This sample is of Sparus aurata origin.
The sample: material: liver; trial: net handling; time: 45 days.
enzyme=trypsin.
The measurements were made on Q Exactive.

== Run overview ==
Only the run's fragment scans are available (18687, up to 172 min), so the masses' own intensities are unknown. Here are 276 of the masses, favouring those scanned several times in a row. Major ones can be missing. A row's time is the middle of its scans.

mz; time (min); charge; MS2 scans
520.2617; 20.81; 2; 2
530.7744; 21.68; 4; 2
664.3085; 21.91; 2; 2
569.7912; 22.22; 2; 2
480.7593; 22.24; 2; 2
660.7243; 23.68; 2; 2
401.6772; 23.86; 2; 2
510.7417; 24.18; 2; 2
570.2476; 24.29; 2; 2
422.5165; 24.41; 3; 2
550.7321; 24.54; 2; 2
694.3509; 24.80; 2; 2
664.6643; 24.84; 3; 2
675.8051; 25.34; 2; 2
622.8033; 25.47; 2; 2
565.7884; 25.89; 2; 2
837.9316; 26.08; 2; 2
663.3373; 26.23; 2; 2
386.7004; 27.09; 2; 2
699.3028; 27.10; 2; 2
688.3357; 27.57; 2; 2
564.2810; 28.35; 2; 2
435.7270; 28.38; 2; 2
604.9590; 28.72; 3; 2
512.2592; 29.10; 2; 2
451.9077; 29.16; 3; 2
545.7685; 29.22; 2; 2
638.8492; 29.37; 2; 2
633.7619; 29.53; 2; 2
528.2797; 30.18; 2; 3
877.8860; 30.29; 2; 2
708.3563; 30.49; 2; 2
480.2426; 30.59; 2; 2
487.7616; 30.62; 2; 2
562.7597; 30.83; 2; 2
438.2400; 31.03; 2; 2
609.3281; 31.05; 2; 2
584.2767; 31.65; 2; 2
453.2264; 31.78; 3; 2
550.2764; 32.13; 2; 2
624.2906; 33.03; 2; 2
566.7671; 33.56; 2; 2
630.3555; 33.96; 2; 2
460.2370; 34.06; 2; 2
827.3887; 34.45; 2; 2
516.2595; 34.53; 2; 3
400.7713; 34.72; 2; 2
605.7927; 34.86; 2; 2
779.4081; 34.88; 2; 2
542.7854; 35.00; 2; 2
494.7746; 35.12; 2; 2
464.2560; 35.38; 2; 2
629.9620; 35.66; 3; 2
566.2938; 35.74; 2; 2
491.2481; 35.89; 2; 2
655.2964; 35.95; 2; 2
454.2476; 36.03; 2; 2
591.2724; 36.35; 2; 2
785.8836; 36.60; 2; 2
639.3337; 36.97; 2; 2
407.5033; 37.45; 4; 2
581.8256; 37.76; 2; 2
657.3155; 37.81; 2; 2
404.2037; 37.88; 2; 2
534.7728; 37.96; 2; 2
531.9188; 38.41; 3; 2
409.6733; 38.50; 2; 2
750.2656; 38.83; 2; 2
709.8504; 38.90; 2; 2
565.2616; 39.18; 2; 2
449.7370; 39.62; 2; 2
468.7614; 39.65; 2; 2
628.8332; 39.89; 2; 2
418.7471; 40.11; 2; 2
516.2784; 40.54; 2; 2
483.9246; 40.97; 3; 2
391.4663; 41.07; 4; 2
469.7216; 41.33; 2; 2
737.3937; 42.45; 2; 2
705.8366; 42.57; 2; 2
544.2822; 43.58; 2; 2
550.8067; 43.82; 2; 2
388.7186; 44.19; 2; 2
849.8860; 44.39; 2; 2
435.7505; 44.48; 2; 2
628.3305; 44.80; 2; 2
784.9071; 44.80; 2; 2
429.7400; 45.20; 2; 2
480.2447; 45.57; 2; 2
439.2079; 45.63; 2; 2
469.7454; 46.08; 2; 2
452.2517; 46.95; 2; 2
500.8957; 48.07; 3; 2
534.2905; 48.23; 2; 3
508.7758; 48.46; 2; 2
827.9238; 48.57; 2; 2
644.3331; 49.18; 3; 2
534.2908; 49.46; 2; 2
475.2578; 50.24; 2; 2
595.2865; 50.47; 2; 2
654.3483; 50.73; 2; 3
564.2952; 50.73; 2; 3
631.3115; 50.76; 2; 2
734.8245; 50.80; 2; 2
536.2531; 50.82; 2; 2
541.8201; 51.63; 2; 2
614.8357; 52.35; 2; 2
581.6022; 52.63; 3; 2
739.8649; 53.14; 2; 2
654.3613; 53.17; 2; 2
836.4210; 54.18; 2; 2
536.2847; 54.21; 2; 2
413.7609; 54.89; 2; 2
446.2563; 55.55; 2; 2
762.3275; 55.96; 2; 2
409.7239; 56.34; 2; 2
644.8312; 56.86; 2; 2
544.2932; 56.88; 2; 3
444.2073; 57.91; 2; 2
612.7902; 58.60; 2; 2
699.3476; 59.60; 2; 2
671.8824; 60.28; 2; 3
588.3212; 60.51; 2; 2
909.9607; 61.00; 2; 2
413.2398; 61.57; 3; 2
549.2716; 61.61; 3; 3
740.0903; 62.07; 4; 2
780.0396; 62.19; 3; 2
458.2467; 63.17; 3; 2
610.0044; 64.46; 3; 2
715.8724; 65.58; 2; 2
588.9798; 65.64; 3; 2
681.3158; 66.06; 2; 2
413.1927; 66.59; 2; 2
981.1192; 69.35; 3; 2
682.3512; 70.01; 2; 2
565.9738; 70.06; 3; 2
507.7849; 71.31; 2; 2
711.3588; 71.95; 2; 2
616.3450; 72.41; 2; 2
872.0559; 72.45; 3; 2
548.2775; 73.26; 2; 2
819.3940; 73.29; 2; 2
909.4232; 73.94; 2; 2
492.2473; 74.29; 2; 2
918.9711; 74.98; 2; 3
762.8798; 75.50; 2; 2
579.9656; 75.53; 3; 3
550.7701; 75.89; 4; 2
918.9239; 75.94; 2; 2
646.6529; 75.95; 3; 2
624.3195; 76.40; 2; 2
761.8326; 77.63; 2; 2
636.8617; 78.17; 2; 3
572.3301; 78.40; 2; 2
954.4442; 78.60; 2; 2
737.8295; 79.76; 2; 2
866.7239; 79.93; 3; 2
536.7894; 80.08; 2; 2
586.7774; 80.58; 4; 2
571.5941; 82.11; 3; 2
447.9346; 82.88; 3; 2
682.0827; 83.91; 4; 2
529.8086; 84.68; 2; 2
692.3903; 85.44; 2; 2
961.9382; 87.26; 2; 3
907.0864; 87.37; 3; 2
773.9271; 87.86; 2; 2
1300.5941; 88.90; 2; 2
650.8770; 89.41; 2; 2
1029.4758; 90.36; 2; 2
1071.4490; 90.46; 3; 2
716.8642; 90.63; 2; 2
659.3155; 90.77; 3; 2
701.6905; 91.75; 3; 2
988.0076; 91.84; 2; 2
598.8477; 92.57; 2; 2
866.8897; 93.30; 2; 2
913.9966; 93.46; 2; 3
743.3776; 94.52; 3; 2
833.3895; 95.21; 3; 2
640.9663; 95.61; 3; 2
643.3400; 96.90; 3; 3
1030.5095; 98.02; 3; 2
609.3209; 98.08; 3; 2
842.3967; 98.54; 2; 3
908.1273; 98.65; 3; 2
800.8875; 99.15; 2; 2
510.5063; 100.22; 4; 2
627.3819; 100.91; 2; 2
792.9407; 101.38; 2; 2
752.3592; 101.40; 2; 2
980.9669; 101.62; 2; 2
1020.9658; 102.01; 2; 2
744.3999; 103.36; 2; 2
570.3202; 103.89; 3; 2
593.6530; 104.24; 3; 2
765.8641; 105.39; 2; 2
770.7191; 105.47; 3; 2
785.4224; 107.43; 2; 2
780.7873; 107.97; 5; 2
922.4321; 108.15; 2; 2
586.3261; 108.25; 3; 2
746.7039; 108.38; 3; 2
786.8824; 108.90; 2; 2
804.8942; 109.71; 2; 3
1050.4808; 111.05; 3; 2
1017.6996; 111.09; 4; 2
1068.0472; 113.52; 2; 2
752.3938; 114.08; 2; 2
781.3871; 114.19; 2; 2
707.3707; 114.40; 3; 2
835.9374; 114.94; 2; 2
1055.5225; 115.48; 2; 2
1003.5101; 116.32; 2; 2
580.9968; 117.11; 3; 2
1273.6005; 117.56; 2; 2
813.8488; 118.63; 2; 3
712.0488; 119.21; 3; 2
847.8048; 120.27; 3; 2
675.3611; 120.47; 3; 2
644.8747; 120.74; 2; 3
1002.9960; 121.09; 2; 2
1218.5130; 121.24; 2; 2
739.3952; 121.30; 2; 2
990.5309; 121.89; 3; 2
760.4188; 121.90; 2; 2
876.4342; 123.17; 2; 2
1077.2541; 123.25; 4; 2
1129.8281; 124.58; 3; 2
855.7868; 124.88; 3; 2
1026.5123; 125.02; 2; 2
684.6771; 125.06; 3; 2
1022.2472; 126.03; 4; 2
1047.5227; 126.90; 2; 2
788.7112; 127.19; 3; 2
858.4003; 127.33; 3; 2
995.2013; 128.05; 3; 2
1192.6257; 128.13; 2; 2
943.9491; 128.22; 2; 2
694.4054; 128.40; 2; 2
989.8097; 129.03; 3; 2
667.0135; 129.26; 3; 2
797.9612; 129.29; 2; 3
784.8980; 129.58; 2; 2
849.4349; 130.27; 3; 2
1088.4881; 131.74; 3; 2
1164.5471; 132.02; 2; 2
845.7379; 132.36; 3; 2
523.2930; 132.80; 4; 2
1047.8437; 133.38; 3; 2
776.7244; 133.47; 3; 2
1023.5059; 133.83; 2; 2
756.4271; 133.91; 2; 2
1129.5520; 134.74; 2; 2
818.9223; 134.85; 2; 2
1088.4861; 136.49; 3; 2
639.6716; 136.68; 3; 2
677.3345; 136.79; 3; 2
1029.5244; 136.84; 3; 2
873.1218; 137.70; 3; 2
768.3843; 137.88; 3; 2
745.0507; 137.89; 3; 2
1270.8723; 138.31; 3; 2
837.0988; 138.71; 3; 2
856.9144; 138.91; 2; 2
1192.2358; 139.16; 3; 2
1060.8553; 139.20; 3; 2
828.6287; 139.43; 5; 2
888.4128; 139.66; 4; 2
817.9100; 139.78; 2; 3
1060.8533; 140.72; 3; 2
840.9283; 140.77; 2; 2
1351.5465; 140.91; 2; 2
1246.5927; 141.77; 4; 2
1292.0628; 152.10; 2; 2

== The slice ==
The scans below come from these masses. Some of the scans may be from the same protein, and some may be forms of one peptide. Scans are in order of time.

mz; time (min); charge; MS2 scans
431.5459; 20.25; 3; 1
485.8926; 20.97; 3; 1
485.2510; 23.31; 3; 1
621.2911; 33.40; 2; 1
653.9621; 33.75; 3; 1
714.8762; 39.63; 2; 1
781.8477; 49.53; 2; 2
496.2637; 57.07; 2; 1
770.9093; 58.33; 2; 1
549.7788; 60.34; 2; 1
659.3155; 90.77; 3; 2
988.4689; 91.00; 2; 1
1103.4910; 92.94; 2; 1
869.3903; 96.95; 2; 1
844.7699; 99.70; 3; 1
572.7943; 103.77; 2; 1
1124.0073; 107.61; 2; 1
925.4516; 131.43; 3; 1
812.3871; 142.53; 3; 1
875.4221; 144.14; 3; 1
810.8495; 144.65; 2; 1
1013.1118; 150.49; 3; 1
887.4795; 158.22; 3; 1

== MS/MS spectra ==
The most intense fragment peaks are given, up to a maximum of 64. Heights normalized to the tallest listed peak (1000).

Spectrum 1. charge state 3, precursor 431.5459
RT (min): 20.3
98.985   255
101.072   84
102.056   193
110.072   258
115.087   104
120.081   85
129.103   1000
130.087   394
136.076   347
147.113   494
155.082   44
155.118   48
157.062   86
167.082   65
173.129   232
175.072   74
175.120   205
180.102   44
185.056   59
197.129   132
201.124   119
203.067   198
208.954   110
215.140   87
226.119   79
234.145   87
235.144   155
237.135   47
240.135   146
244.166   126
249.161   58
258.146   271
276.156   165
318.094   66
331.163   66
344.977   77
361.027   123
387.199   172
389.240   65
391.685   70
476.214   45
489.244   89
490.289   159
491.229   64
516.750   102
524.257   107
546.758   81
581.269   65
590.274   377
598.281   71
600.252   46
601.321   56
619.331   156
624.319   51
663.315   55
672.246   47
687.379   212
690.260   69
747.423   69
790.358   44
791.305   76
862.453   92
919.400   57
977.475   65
Ion assignments: 147.11 [y1 +K], 276.16 [y2 +E], 389.24 [y3 +I], 490.29 [y4 +T], 619.33 [y5 +E], 747.42 [y6 +K], 862.45 [y7 +D], 977.48 [y8 +D], 489.24 [y8²⁺], 546.76 [y9²⁺ +D], 590.27 [y10²⁺ +S], 201.12 [b2 +LS], 129.10 [y1-H2O], 130.09 [y1-NH3], 258.15 [y2-H2O], 237.14 [y4-NH3²⁺], 601.32 [y5-H2O], 581.27 [y10-H2O²⁺], 173.13 [a2], 318.09 [internal SDD], 102.06 [E immonium]
Best candidate: LSDDDKETIEK (0.99)
Protein: Endoplasmic reticulum chaperone BIP (HSPA5, A0A671V0X6)

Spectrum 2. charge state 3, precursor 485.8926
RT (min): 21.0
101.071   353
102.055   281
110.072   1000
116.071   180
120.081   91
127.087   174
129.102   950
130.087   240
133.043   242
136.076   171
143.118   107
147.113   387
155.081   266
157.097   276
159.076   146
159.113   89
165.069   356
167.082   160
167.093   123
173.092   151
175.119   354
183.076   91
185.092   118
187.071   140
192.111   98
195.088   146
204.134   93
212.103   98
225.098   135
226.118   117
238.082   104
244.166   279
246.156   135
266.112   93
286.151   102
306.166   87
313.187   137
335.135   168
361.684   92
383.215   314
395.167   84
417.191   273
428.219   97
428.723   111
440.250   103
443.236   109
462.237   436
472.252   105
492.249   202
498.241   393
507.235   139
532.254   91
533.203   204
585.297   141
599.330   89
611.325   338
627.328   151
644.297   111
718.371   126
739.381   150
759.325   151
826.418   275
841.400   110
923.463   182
Ion assignments: 175.12 [y1 +R], 246.16 [y2 +A], 383.22 [y3 +H], 192.11 [y3²⁺], 498.24 [y4 +D], 611.33 [y5 +L], 306.17 [y5²⁺], 739.38 [y6 +Q], 826.42 [y7 +S], 923.46 [y8 +P], 462.24 [y8²⁺], 533.20 [b5], 361.68 [y6-NH3²⁺], 212.10 [b2-CH4SO], 101.07 [Q immonium], 110.07 [H immonium]
Best candidate: M[Oxidation]QADAPSQLDHAR (0.99)
Protein: Apolipoprotein A-I (apoa1, O42175)

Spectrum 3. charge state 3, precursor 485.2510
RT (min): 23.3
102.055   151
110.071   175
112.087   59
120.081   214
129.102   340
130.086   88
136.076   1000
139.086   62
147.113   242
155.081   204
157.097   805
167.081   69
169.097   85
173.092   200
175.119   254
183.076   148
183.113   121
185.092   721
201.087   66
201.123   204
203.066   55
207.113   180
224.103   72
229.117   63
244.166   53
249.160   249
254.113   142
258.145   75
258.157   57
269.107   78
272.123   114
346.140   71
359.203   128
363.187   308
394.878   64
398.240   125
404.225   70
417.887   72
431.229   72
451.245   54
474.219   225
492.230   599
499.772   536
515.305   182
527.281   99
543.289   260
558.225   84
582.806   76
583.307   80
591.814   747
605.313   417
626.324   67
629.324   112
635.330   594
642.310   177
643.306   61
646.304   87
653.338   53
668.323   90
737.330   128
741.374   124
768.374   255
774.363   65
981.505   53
Ion assignments: 175.12 [y1 +R], 359.20 [y3 +PS], 515.31 [y4 +R], 258.16 [y4²⁺], 451.25 [y8²⁺], 499.77 [y9²⁺ +P], 543.29 [y10²⁺ +S], 591.81 [y11²⁺ +P], 394.88 [y11³⁺], 635.33 [y12²⁺ +S], 185.09 [b2 +SP], 272.12 [b3 +S], 981.51 [y9-NH3], 582.81 [y11-H2O²⁺], 583.31 [y11-NH3²⁺], 626.32 [y12-H2O²⁺], 167.08 [b2-H2O], 254.11 [b3-H2O], 157.10 [a2], 112.09 [R-NH3 immonium]
Best candidate: SPSPSPTGLDRPSR (0.99)
Protein: Protein phosphatase 1, regulatory subunit 13 like (ppp1r13l, A0A671XLK4)

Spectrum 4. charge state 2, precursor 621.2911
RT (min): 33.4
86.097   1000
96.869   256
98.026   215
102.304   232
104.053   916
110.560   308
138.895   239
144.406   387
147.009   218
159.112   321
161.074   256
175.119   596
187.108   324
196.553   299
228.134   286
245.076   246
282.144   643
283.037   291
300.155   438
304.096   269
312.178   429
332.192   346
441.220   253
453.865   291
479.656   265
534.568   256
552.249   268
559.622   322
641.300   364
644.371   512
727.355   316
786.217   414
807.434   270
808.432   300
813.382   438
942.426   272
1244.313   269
Ion assignments: 175.12 [y1 +R], 441.22 [y3 +HE], 641.30 [y5 +AE], 813.38 [y7 +TA], 942.43 [y8 +E], 300.16 [b3 +[Acetyl]-ASV], 552.25 [y4-H2O], 282.14 [b3-H2O]
Best candidate: [Acetyl]-ASVETAAEHER (0.98)
Protein: Exocyst complex component (EXOC6B, A0A671VB77)
Likely also present: MGDEYVVNGQK/2 at m/z 620.29, with 304.10 [b3], 332.19 [y3], 644.37 [y6], 807.43 [y7]

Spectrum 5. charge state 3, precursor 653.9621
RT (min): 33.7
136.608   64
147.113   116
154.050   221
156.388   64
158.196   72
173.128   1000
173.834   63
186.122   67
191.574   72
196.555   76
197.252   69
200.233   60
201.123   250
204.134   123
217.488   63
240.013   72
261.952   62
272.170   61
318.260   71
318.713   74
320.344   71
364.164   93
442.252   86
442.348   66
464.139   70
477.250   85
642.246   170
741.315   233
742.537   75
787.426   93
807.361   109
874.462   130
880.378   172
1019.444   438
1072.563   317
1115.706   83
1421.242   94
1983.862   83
Ion assignments: 147.11 [y1 +K], 204.13 [y2 +G], 364.16 [y3 +C[Carbamidomethyl]], 477.25 [y4 +L], 807.36 [y8], 1019.44 [y10 +PD], 880.38 [y17²⁺], 201.12 [b2 +TV], 186.12 [y2-H2O], 173.13 [a2]
Best candidate: TVSSQSDHVPDGASDLC[Carbamidomethyl]GK (0.90)
Protein: Lipase maturation factor (LMF2, A0A671VP01)

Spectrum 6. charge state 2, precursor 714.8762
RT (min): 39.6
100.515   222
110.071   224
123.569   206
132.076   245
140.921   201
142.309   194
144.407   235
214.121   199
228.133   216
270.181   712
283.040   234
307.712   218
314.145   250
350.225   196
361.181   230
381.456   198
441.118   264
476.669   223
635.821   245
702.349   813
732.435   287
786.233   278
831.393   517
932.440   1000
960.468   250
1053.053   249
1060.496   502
Ion assignments: 361.18 [y3 +EGR], 702.35 [y7], 831.39 [y8 +E], 932.44 [y9 +T], 1060.50 [y10 +Q], 270.18 [b3 +LGV], 228.13 [internal VQ]
Best candidate: LGVVQTEGGQVEGR (0.90)
Protein: Carboxylic ester hydrolase (CEL, A0A671TMY6)

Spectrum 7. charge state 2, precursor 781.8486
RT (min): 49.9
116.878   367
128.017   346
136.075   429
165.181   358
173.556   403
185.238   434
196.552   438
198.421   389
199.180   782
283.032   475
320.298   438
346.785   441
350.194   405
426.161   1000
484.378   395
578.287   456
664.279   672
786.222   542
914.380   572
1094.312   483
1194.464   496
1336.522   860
Ion assignments: 664.28 [y6], 914.38 [y8 +SY], 1336.52 [y12], 199.18 [a2], 136.08 [Y immonium]
Best candidate: LISGYDSYGNTC[Carbamidomethyl]GR (0.60)
Protein: Choline transporter-like protein (SLC44A1, A0A671X8W3), if the peptide is right

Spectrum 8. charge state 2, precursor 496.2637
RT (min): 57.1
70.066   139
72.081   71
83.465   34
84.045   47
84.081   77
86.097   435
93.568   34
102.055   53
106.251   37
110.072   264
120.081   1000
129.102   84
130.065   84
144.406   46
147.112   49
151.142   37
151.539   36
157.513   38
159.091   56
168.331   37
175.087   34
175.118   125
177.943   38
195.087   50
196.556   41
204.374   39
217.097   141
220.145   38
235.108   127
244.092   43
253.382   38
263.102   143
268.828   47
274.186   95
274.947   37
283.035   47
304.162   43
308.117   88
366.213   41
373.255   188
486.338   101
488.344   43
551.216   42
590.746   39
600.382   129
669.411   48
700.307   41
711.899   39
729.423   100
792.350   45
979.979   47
Ion assignments: 175.12 [y1 +R], 274.19 [y2 +V], 373.26 [y3 +V], 486.34 [y4 +I], 600.38 [y5 +N], 729.42 [y6 +E], 263.10 [b2 +FD], 235.11 [a2], 244.09 [internal EN], 72.08 [V immonium], 84.05 [E-H2O immonium], 86.10 [L/I immonium], 102.06 [E immonium], 120.08 [F immonium]
Best candidate: FDENIVVR (0.99)
Protein: Galectin (LOC115574269, A0A671VTX0)

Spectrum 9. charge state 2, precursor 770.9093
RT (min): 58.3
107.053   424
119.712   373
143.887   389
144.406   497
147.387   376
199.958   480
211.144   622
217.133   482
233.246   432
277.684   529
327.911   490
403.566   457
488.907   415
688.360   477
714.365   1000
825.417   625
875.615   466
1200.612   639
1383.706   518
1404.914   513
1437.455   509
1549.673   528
Ion assignments: 688.36 [y7], 825.42 [y8 +H], 714.37 [y14²⁺], 211.14 [b2 +IP]
Best candidate: IPFTGSIHGGLQEGK (0.90)
Protein: Galectin (LOC115574269, A0A671VTX0)

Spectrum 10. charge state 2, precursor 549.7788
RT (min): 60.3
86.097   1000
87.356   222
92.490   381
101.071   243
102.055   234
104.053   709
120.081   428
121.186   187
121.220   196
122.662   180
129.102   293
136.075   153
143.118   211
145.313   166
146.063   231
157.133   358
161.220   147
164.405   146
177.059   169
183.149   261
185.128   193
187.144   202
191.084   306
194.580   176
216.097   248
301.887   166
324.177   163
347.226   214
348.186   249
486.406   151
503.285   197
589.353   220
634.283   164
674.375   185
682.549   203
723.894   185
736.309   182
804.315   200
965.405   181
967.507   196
Ion assignments: 347.23 [y3 +SLK], 589.35 [y5 +LE], 967.51 [y8 +SQY], 129.10 [y1-H2O], 191.08 [a2], 86.10 [L/I immonium], 101.07 [Q immonium], 102.06 [E immonium], 104.05 [M immonium], 136.08 [Y immonium]
Best candidate: MSQYLESLK (0.90)
Protein: NADH-cytochrome b5 reductase (CYB5R3, A0A671XFI9)

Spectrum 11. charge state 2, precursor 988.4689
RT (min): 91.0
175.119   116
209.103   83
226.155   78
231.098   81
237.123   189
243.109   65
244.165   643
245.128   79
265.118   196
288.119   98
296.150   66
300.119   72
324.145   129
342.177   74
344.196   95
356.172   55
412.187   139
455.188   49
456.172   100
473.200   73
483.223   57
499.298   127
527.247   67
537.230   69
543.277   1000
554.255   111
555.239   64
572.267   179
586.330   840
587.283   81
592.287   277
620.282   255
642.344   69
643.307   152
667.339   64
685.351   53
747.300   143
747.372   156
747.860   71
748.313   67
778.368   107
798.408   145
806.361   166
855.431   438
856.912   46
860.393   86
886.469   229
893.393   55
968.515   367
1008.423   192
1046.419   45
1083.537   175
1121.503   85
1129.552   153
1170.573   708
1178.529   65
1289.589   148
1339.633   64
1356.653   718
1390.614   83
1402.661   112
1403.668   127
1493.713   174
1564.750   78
Ion assignments: 175.12 [y1 +R], 499.30 [y4 +PQV], 586.33 [y5 +S], 798.41 [y7 +PD], 855.43 [y8 +G], 968.52 [y9 +L], 1083.54 [y10 +D], 1170.57 [y11 +S], 1356.65 [y12 +W], 1493.71 [y13 +H], 1564.75 [y14 +A], 265.12 [b2 +TY], 412.19 [b3 +F], 483.22 [b4 +A], 620.28 [b5 +H], 806.36 [b6 +W], 893.39 [b7 +S], 1008.42 [b8 +D], 1121.50 [b9 +L], 1178.53 [b10 +G], 1390.61 [b12 +PD], 1339.63 [y12-NH3], 237.12 [a2], 592.29 [a5], 778.37 [a6], 209.10 [internal AH], 296.15 [internal HW-CO], 300.12 [internal PDS], 324.15 [internal HW], 356.17 [internal FAH]
Best candidate: TYFAHWSDLGPDSPQVR (0.99)
Protein: Alpha-2 globin (Q19LH2)

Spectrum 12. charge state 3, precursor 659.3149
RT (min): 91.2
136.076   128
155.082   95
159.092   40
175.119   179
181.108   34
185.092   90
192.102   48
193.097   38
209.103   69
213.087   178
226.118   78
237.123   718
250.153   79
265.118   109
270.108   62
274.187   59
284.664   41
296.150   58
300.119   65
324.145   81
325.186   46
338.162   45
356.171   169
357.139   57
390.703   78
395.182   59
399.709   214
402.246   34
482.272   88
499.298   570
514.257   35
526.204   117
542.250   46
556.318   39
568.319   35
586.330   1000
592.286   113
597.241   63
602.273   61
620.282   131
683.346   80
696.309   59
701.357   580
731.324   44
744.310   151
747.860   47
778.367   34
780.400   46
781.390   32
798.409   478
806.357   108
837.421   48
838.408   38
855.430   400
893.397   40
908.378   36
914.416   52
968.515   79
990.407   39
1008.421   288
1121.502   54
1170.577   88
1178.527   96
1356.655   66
The same neutral mass as scan 11, at another charge and at about the same time. Shared peaks include that scan's y1, y4, y5, y7, y8, y9, y11 and y12.
Ion assignments: 175.12 [y1 +R], 274.19 [y2 +V], 402.25 [y3 +Q], 499.30 [y4 +P], 250.15 [y4²⁺], 586.33 [y5 +S], 701.36 [y6 +D], 798.41 [y7 +P], 399.71 [y7²⁺], 855.43 [y8 +G], 968.52 [y9 +L], 1170.58 [y11 +SD], 1356.66 [y12 +W], 265.12 [b2 +TY], 620.28 [b5 +FAH], 806.36 [b6 +W], 893.40 [b7 +S], 1008.42 [b8 +D], 1121.50 [b9 +L], 1178.53 [b10 +G], 482.27 [y4-NH3], 568.32 [y5-H2O], 284.66 [y5-H2O²⁺], 683.35 [y6-H2O], 780.40 [y7-H2O], 781.39 [y7-NH3], 390.70 [y7-H2O²⁺], 837.42 [y8-H2O], 838.41 [y8-NH3], 602.27 [b5-H2O], 990.41 [b8-H2O], 237.12 [a2], 592.29 [a5], 778.37 [a6], 155.08 [internal GP], 181.11 [internal AH-CO], 185.09 [internal SP], 209.10 [internal AH], 213.09 [internal PD], 226.12 [internal PQ], 270.11 [internal GPD], 296.15 [internal HW-CO], 300.12 [internal PDS], 324.15 [internal HW], 325.19 [internal PQV], 356.17 [internal FAH], 357.14 [internal GPDS], 395.18 [internal AHW], 526.20 [internal HWSD], 542.25 [internal FAHW], 136.08 [Y immonium], 159.09 [W immonium]
Best candidate: TYFAHWSDLGPDSPQVR (0.99)
Protein: Alpha-2 globin (Q19LH2)

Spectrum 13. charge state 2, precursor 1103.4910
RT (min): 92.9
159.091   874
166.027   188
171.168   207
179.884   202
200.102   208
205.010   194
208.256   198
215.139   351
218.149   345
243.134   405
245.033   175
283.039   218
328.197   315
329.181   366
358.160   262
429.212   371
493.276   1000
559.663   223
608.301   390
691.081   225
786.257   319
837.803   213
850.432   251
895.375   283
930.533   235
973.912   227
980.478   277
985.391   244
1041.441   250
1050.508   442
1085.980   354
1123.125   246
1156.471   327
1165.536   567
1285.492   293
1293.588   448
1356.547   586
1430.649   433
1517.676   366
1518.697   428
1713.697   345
Ion assignments: 218.15 [y2 +AK], 493.28 [y4 +FQ], 608.30 [y5 +D], 850.43 [y7 +LE], 1050.51 [y9 +AE], 1165.54 [y10 +D], 1293.59 [y11 +Q], 1430.65 [y12 +H], 1517.68 [y13 +S], 243.13 [b2 +IE], 429.21 [b3 +W], 1041.44 [b8], 1156.47 [b9 +D], 1356.55 [b11 +AE], 1713.70 [b14 +LED], 328.20 [y3-H2O], 329.18 [y3-NH3], 973.91 [y16-NH3²⁺], 895.38 [b7-H2O], 215.14 [a2], 200.10 [internal QA], 358.16 [internal LED], 159.09 [W immonium]
Best candidate: IEWMESHQDAELEDFQAK (0.99)
Protein: Endoplasmic reticulum chaperone BIP (HSPA5, A0A671V0X6)

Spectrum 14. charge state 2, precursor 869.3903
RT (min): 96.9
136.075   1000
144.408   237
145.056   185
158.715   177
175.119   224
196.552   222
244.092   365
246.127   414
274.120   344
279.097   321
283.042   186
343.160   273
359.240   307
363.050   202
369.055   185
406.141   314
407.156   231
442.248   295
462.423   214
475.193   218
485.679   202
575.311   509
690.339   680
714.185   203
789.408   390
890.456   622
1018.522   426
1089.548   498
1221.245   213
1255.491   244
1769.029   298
Ion assignments: 175.12 [y1 +R], 359.24 [y3 +AL], 575.31 [y5 +TD], 690.34 [y6 +D], 789.41 [y7 +V], 890.46 [y8 +T], 1018.52 [y9 +Q], 1089.55 [y10 +A], 406.14 [b3 +[Gln->pyro-Glu]-QMY], 244.09 [internal DQ], 279.10 [internal YD], 407.16 [internal YDQ], 136.08 [Y immonium]
Best candidate: [Gln->pyro-Glu]-QMYDQAQTVDTDALR (0.99)
Protein: Apolipoprotein A-I (apoa1, O42175)

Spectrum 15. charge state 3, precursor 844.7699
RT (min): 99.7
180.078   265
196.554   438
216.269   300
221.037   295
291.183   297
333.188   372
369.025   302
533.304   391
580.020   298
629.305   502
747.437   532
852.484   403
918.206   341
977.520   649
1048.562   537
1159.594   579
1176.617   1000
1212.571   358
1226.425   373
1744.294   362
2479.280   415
Ion assignments: 333.19 [y3 +GTR], 533.30 [y5 +SL], 747.44 [y7 +LT], 977.52 [y9 +TE], 1048.56 [y10 +A], 1176.62 [y11 +Q], 629.31 [b11²⁺], 1159.59 [y11-NH3]
Best candidate: SRIDQLETENAVQATELTSLGTR (0.90)
Protein: C1q domain-containing protein (A0A671X089)

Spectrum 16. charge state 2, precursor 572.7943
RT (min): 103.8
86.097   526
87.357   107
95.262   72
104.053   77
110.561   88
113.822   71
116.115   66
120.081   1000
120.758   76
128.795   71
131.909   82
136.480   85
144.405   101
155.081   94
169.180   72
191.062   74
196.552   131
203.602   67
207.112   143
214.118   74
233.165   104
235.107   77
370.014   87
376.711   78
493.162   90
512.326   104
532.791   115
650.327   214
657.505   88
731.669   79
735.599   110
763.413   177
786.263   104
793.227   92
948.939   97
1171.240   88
Ion assignments: 650.33 [y5], 763.41 [y6 +L], 235.11 [b2 +FS], 207.11 [a2], 86.10 [L/I immonium], 120.08 [F immonium]
Best candidate: FSFLTTC[Carbamidomethyl]LR (0.90)
Protein: Pentraxin family member (LOC115566838, A0A671WZA6)

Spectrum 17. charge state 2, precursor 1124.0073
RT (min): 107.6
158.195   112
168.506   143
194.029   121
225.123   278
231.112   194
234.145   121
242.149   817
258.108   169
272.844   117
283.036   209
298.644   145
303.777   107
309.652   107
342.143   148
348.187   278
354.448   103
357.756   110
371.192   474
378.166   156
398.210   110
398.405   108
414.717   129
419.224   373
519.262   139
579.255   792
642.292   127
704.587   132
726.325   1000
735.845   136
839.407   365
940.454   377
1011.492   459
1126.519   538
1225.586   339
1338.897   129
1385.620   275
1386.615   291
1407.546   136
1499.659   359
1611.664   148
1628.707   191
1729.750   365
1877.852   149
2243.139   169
Ion assignments: no assignments
Best candidate: not identified

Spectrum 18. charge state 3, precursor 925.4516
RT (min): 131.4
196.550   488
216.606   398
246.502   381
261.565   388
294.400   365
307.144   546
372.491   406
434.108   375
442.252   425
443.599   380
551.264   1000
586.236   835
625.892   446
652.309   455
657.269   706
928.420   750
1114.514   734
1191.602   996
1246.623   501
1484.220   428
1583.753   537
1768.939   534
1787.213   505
Ion assignments: 307.14 [y2 +C[Carbamidomethyl]K], 551.26 [y4 +PF], 652.31 [y5 +T], 928.42 [y7 +FE], 1114.51 [y9 +SV], 1583.75 [y14], 1191.60 [b10]
Best candidate: IRFQESETLSPGDSLSVFETPFC[Carbamidomethyl]K (0.90)
Protein: omega-amidase (NIT2, A0A671VY50)

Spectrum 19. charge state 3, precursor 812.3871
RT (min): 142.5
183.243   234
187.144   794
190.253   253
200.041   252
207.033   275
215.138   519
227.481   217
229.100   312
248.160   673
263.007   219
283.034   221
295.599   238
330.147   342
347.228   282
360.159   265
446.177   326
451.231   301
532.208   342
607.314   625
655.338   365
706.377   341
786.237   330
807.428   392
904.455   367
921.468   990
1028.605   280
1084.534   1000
Ion assignments: 248.16 [y2 +TK], 347.23 [y3 +V], 607.31 [y5 +ME], 706.38 [y6 +V], 807.43 [y7 +T], 921.47 [y8 +N], 1084.53 [y9 +Y], 215.14 [b2 +TL], 655.34 [b7-H2O], 187.14 [a2], 229.10 [internal PM], 330.15 [internal PMT], 360.16 [internal VME], 532.21 [internal PMTDS]
Best candidate: TLQGSVSPMTDSFYNTVMEVTK (0.90)
Protein: Apolipoprotein A-I (apoa1, O42175)

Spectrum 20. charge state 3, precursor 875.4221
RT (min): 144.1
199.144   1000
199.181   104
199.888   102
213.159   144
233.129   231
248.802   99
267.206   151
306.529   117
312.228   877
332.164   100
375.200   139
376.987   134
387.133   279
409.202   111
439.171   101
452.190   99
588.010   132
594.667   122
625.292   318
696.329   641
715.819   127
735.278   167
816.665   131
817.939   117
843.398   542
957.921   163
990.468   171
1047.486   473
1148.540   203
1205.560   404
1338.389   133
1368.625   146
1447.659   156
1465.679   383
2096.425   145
Ion assignments: 375.20 [y3 +AER], 625.29 [y5 +SY], 696.33 [y6 +A], 843.40 [y7 +F], 990.47 [y8 +F], 1047.49 [y9 +G], 1148.54 [y10 +T], 1205.56 [y11 +G], 1368.63 [y12 +Y], 1465.68 [y13 +P], 199.14 [b2 +VV], 312.23 [b3 +L], 1447.66 [y13-H2O], 213.16 [internal VL], 387.13 [internal PEC[Carbamidomethyl]], 735.28 [internal PEC[Carbamidomethyl]FNS]
Best candidate: VVLLPEC[Carbamidomethyl]FNSPYGTGFFASYAER (0.99)
Protein: omega-amidase (NIT2, A0A671VY50)

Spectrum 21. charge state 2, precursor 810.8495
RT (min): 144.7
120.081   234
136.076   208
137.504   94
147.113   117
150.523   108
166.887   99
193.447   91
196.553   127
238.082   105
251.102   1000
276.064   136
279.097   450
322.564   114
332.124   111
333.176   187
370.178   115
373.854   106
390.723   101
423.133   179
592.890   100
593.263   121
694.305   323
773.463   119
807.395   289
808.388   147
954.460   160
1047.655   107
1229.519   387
Ion assignments: 147.11 [y1 +K], 333.18 [y3 +GE], 593.26 [y5 +EM], 694.31 [y6 +T], 807.40 [y7 +L], 954.46 [y8 +F], 1229.52 [y10 +DC[Carbamidomethyl]], 279.10 [b2 +DY], 251.10 [a2], 276.06 [internal DC[Carbamidomethyl]], 423.13 [internal DC[Carbamidomethyl]F], 120.08 [F immonium], 136.08 [Y immonium]
Best candidate: DYIDC[Carbamidomethyl]FLTEMGEK (0.99)
Protein: Cytochrome P450 2J6-like (LOC115591998, A0A671W4Q3)

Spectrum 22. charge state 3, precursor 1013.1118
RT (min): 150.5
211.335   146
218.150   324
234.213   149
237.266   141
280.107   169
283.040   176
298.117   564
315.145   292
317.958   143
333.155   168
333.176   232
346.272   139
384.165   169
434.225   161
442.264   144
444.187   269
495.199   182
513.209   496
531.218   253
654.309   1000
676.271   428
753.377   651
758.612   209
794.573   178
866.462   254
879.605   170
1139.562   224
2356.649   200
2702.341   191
Ion assignments: 218.15 [y2 +AK], 333.18 [y3 +D], 434.23 [y4 +T], 654.31 [y6 +GY], 753.38 [y7 +V], 866.46 [y8 +I], 1139.56 [y11 +DSA], 444.19 [b3 +[Acetyl]-SWQ], 531.22 [b4 +S], 298.12 [b2-H2O], 513.21 [b4-H2O], 676.27 [b5-H2O], 315.15 [internal WQ]
Best candidate: [Acetyl]-SWQSYVENLMADGSC[Carbamidomethyl]QDSAIVGYTDAK (0.90)
Protein: Profilin (PFN2, A0A671ULP2)

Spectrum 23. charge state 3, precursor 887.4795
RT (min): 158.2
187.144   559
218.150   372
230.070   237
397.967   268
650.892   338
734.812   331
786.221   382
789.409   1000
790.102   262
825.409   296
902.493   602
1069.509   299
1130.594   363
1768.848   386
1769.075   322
Ion assignments: 218.15 [y2 +AK], 789.41 [y8], 902.49 [y9 +L], 1130.59 [y11 +EV], 187.14 [a2]
Best candidate: TLSEETVVSVLSTLAEVLGNSLEAAK (0.60)
Protein: a variant or close relative of Catenin delta 1 (CTNND1, A0A671YXH2), if the peptide is right

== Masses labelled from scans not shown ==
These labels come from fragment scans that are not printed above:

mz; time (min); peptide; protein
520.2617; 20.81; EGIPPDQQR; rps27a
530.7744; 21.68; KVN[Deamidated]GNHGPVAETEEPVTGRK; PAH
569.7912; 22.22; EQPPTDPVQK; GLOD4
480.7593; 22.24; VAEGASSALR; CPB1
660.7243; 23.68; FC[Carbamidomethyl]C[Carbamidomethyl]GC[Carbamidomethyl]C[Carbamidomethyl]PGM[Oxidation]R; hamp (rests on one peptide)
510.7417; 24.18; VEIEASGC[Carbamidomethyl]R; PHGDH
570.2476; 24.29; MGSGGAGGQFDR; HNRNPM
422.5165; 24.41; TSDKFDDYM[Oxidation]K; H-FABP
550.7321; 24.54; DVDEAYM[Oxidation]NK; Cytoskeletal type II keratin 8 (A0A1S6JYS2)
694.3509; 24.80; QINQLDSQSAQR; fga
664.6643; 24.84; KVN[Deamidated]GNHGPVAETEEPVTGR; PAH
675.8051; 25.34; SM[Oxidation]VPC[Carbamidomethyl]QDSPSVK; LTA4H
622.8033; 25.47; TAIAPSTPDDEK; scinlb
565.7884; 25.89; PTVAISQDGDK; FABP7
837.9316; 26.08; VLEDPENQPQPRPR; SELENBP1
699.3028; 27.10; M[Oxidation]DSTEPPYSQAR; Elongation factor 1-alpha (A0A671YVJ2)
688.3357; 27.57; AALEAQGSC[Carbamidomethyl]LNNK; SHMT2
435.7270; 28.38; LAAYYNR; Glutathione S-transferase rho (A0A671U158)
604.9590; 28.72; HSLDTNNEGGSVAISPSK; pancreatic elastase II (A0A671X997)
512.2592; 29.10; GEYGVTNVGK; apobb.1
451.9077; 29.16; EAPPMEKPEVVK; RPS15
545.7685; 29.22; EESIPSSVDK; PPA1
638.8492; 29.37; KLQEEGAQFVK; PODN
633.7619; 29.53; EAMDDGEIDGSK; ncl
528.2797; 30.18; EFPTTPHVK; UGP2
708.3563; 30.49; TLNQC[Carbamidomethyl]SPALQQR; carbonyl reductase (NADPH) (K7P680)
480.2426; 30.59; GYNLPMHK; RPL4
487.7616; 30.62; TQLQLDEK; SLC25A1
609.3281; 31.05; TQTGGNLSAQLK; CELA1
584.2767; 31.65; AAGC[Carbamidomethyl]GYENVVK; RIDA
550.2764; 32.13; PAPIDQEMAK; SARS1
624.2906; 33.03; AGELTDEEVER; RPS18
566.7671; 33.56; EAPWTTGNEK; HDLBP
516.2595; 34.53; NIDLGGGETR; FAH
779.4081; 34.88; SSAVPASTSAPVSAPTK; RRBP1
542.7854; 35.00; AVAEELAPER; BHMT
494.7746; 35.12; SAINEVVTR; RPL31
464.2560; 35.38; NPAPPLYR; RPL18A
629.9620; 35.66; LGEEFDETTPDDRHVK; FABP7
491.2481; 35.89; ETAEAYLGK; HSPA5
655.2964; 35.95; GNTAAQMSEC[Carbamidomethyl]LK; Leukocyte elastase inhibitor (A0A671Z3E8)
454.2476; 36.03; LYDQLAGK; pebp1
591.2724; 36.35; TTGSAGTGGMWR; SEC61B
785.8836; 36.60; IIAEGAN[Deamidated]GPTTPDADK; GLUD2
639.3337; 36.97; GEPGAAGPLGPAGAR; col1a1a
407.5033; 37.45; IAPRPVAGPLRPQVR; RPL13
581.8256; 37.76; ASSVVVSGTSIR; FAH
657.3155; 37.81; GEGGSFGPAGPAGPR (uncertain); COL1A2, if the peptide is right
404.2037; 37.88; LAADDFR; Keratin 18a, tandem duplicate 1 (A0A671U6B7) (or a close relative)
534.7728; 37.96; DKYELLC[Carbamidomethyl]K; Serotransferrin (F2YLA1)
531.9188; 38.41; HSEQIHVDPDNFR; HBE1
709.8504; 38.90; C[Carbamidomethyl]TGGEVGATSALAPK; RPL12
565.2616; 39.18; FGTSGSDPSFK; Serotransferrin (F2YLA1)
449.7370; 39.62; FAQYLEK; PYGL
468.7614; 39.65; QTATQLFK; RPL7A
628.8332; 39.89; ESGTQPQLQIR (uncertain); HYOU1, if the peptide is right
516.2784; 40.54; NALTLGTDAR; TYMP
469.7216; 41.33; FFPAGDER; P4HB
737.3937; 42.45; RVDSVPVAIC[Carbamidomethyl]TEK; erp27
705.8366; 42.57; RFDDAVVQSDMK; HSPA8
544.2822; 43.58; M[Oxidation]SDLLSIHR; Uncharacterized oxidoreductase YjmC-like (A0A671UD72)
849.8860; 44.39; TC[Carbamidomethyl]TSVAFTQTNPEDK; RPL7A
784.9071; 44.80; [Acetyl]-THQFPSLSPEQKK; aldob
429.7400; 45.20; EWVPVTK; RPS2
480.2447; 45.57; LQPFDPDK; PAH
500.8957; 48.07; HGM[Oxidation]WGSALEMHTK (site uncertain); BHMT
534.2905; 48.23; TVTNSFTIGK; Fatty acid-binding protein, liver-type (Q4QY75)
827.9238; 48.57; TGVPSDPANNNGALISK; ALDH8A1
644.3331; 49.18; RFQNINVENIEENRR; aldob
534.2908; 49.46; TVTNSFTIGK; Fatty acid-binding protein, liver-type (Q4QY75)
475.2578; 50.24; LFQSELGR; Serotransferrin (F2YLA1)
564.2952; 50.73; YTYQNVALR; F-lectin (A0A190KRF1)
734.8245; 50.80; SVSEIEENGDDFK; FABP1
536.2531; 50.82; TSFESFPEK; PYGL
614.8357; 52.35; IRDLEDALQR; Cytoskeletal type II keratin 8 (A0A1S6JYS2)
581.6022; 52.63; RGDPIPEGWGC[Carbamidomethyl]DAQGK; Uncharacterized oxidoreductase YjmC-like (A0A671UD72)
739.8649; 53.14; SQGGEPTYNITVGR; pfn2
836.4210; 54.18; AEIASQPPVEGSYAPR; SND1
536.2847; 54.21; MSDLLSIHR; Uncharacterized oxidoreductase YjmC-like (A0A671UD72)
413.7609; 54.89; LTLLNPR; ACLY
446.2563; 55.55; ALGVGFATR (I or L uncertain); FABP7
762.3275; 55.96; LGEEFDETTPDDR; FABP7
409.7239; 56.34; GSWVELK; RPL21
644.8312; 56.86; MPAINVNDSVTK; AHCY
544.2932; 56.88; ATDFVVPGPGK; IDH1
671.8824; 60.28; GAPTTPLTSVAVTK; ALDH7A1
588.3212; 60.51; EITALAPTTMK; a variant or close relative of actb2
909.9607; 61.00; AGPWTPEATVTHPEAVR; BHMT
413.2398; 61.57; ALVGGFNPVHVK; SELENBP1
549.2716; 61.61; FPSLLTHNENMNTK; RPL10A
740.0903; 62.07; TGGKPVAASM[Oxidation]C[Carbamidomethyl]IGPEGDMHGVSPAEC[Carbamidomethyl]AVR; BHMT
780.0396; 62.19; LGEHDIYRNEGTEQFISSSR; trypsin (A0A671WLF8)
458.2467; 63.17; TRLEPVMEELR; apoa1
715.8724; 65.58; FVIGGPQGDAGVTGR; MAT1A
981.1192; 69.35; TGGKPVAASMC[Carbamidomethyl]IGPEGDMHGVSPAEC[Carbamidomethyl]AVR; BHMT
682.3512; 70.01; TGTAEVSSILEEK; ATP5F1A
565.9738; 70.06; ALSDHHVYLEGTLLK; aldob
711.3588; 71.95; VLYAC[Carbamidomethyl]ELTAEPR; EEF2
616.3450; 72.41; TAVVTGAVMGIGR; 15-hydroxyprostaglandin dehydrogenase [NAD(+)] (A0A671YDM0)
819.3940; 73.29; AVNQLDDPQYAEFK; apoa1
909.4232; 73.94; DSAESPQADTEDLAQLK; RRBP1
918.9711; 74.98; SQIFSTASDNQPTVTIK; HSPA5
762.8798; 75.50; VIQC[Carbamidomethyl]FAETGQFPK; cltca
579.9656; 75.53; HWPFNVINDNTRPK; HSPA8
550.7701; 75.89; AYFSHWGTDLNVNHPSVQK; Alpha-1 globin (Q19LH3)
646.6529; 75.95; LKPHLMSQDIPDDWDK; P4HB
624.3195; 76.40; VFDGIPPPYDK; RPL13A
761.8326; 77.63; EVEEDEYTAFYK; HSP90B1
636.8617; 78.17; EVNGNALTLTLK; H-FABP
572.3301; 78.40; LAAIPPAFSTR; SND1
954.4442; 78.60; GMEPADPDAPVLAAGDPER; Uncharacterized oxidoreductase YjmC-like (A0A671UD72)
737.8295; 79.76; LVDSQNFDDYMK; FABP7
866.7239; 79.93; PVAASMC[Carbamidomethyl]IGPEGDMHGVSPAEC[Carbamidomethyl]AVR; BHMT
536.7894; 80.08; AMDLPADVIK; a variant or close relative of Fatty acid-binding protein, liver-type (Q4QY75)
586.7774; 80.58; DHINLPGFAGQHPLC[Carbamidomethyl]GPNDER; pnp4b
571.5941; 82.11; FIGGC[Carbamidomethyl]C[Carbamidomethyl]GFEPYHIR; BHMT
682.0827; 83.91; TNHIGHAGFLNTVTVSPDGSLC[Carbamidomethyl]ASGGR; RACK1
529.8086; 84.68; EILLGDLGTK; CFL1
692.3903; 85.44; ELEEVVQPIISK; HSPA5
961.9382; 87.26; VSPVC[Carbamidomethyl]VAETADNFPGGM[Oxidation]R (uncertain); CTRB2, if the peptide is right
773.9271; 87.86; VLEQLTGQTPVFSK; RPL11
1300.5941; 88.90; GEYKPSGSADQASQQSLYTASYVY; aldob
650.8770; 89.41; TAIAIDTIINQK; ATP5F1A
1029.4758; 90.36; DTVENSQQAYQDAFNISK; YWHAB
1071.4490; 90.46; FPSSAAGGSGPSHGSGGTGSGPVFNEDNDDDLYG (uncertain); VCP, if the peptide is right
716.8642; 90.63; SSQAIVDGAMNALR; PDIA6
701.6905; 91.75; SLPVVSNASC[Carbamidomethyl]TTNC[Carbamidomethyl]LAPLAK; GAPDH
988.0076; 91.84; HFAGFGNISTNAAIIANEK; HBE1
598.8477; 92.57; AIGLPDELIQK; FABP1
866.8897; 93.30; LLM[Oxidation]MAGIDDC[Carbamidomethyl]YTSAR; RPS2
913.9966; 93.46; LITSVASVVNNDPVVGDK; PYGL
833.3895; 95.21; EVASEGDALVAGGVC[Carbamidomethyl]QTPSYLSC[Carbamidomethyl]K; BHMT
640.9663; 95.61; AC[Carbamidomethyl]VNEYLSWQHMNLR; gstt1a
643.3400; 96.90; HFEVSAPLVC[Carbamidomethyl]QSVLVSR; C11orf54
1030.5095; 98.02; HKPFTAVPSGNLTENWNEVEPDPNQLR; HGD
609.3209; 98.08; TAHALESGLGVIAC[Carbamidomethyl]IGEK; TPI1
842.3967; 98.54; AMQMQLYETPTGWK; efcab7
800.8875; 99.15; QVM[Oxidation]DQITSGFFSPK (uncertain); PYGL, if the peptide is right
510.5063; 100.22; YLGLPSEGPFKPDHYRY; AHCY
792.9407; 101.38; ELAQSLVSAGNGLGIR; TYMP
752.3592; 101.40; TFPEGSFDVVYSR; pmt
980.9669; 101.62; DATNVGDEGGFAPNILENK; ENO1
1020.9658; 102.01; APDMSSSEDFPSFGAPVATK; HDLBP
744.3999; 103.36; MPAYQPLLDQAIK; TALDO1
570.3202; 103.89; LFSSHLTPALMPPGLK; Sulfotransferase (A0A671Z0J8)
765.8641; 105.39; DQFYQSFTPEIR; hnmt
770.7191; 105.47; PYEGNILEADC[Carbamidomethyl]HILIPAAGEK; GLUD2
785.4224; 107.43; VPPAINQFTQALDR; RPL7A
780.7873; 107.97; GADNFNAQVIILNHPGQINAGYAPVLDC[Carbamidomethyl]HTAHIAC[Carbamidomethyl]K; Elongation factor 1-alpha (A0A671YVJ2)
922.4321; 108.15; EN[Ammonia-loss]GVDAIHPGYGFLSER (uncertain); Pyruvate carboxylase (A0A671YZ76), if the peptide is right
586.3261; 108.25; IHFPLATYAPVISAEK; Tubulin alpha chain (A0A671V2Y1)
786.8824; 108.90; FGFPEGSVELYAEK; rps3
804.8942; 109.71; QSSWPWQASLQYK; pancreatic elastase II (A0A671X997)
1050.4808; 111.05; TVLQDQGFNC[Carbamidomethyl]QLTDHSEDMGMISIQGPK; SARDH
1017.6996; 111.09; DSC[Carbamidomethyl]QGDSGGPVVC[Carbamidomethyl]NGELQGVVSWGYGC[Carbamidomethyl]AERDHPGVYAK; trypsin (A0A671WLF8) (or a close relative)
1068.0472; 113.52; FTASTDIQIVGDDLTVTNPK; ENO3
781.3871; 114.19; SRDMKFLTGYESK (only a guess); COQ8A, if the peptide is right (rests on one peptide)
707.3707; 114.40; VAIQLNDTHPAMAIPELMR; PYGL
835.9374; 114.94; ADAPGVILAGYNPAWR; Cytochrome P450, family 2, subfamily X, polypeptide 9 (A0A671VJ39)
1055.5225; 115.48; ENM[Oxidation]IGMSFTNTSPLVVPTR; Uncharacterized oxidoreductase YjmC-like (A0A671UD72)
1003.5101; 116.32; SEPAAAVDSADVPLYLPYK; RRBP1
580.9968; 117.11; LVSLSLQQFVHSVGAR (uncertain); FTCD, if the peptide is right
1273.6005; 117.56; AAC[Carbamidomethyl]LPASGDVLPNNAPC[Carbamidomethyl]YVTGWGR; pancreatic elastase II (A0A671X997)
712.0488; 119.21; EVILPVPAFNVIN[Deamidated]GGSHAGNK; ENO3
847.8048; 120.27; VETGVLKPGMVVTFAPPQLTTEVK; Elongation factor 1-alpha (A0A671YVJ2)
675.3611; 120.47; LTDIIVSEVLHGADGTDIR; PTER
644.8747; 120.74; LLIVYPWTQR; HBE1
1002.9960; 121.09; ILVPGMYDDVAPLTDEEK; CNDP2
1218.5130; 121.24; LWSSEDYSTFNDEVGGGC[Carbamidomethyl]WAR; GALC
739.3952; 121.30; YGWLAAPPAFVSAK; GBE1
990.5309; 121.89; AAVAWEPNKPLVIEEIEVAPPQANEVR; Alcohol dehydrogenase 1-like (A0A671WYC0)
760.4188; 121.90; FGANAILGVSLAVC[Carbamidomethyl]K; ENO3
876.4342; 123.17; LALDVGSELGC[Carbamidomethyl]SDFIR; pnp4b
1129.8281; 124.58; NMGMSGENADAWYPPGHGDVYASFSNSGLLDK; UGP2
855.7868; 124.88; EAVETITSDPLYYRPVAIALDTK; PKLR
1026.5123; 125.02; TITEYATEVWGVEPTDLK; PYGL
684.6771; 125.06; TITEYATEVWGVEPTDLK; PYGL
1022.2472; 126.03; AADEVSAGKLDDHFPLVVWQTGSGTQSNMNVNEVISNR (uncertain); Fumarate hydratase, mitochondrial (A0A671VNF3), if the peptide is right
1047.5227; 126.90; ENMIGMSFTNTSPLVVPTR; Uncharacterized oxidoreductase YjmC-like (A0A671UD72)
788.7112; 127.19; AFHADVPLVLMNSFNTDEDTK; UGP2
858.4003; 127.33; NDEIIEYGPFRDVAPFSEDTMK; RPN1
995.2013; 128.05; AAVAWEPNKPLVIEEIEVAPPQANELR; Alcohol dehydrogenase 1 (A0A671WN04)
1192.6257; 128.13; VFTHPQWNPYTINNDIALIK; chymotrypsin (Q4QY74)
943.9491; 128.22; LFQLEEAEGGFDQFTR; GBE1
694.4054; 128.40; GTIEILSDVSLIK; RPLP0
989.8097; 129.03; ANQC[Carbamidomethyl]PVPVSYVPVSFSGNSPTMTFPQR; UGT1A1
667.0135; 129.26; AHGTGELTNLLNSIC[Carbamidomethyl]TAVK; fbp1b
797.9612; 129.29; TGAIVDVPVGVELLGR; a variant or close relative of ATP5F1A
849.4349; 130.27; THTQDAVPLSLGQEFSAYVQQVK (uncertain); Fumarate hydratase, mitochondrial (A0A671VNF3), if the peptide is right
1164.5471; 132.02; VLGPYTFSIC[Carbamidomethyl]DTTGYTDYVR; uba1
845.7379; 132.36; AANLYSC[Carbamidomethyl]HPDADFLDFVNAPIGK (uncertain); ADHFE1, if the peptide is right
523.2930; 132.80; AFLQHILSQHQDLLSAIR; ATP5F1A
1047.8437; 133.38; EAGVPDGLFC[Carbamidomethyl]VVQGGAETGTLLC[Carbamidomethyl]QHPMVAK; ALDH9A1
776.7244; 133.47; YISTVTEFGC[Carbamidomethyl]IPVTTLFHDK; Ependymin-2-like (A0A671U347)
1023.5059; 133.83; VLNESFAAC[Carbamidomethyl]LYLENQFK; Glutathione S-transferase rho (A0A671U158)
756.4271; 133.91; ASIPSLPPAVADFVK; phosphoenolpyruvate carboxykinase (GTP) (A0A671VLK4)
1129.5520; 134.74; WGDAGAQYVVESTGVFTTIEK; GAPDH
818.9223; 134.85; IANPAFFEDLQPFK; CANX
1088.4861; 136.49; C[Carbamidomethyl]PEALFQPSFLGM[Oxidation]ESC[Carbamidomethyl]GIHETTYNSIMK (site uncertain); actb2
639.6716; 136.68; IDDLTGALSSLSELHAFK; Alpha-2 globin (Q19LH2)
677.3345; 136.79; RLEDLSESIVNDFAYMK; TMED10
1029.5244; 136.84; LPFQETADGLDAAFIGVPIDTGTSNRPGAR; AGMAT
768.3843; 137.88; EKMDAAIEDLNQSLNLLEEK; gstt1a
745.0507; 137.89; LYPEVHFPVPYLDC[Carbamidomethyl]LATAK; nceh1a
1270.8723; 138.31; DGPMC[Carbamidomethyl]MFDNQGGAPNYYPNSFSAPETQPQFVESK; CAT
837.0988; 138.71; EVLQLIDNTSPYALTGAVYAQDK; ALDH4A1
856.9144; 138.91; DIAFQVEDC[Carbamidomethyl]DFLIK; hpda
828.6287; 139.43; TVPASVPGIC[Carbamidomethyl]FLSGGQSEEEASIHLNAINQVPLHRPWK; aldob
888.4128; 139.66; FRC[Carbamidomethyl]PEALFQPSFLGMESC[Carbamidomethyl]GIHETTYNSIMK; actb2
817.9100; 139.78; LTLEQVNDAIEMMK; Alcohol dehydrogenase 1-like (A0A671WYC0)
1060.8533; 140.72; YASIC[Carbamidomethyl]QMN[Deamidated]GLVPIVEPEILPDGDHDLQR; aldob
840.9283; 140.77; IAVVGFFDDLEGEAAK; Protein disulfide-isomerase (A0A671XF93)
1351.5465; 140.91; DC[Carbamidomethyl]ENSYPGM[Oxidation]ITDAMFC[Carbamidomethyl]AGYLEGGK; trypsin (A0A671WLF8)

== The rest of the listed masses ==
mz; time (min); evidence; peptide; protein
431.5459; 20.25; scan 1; LSDDDKETIEK; HSPA5
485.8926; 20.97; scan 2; M[Oxidation]QADAPSQLDHAR; apoa1
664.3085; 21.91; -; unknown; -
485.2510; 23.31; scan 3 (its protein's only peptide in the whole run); SPSPSPTGLDRPSR; ppp1r13l (rests on one peptide)
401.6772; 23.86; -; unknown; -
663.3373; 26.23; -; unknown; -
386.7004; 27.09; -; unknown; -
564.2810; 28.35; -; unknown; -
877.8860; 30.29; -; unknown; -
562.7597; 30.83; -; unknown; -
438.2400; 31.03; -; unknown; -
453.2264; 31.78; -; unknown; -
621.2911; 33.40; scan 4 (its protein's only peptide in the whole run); [Acetyl]-ASVETAAEHER; EXOC6B (rests on one peptide)
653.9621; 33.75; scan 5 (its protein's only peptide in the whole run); TVSSQSDHVPDGASDLC[Carbamidomethyl]GK; LMF2 (rests on one peptide)
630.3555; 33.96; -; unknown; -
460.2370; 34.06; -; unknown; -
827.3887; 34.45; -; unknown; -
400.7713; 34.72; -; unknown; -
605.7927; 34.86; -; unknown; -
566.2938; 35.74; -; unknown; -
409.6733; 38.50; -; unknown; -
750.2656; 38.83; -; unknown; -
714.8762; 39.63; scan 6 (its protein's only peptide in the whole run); LGVVQTEGGQVEGR; CEL (rests on one peptide)
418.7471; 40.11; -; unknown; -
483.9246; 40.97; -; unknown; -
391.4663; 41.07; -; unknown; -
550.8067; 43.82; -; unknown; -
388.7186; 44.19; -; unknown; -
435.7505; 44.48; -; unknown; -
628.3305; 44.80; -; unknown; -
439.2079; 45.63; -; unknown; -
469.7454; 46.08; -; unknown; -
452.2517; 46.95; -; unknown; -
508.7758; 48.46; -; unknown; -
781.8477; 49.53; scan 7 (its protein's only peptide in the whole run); LISGYDSYGNTC[Carbamidomethyl]GR (uncertain); SLC44A1, if the peptide is right (rests on one peptide)
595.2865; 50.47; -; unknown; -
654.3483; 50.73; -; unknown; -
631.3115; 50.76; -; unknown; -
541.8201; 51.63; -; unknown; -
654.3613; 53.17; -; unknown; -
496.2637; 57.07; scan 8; FDENIVVR; Galectin (A0A671VTX0)
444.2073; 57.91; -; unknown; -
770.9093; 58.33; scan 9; IPFTGSIHGGLQEGK; Galectin (A0A671VTX0)
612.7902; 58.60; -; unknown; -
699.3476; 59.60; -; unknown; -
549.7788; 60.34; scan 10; MSQYLESLK; CYB5R3
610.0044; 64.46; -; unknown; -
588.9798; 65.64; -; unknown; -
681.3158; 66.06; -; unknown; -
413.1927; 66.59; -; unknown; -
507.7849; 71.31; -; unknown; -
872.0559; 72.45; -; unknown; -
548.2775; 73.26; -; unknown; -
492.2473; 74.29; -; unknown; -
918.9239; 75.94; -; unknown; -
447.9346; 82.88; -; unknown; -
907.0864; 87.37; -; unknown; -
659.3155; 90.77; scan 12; TYFAHWSDLGPDSPQVR; Alpha-2 globin (Q19LH2)
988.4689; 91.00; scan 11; TYFAHWSDLGPDSPQVR; Alpha-2 globin (Q19LH2)
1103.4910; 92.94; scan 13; IEWMESHQDAELEDFQAK; HSPA5
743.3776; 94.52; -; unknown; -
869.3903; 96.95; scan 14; [Gln->pyro-Glu]-QMYDQAQTVDTDALR; apoa1
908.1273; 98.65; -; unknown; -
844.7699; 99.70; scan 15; SRIDQLETENAVQATELTSLGTR; C1q domain-containing protein (A0A671X089)
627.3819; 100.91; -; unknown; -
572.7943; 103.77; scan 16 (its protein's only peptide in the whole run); FSFLTTC[Carbamidomethyl]LR; Pentraxin family member (A0A671WZA6) (rests on one peptide)
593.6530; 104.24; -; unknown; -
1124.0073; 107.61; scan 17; unknown; -
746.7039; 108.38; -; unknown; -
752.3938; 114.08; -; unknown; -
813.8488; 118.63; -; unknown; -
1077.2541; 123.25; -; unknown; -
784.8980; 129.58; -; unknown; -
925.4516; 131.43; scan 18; IRFQESETLSPGDSLSVFETPFC[Carbamidomethyl]K; NIT2
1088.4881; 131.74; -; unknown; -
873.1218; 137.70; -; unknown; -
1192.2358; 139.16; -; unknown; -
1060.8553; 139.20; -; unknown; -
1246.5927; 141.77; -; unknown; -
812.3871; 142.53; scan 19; TLQGSVSPMTDSFYNTVMEVTK; apoa1
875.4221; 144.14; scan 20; VVLLPEC[Carbamidomethyl]FNSPYGTGFFASYAER; NIT2
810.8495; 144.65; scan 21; DYIDC[Carbamidomethyl]FLTEMGEK; Cytochrome P450 2J6-like (A0A671W4Q3)
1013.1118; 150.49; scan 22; [Acetyl]-SWQSYVENLMADGSC[Carbamidomethyl]QDSAIVGYTDAK; PFN2
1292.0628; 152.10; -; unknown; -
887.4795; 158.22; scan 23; TLSEETVVSVLSTLAEVLGNSLEAAK (uncertain); a variant or close relative of CTNND1, if the peptide is right

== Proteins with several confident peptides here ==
- Scans 1 and 13: 2 peptides of Endoplasmic reticulum chaperone BIP (HSPA5, A0A671V0X6). These scans cover residues 592-602 and 608-625 of its 662 residues.
- Scans 2, 14 and 19: 3 peptides of Apolipoprotein A-I (apoa1, O42175). These scans cover residues 21-33, 79-100 and 218-232 of its 260 residues.
- Scans 8 and 9: 2 peptides of Galectin (LOC115574269, A0A671VTX0). These scans cover residues 14-28 and 268-275 of its 349 residues.
- Scans 18 and 20: 2 peptides of omega-amidase (NIT2, A0A671VY50). These scans cover residues 45-67 and 131-154 of its 286 residues.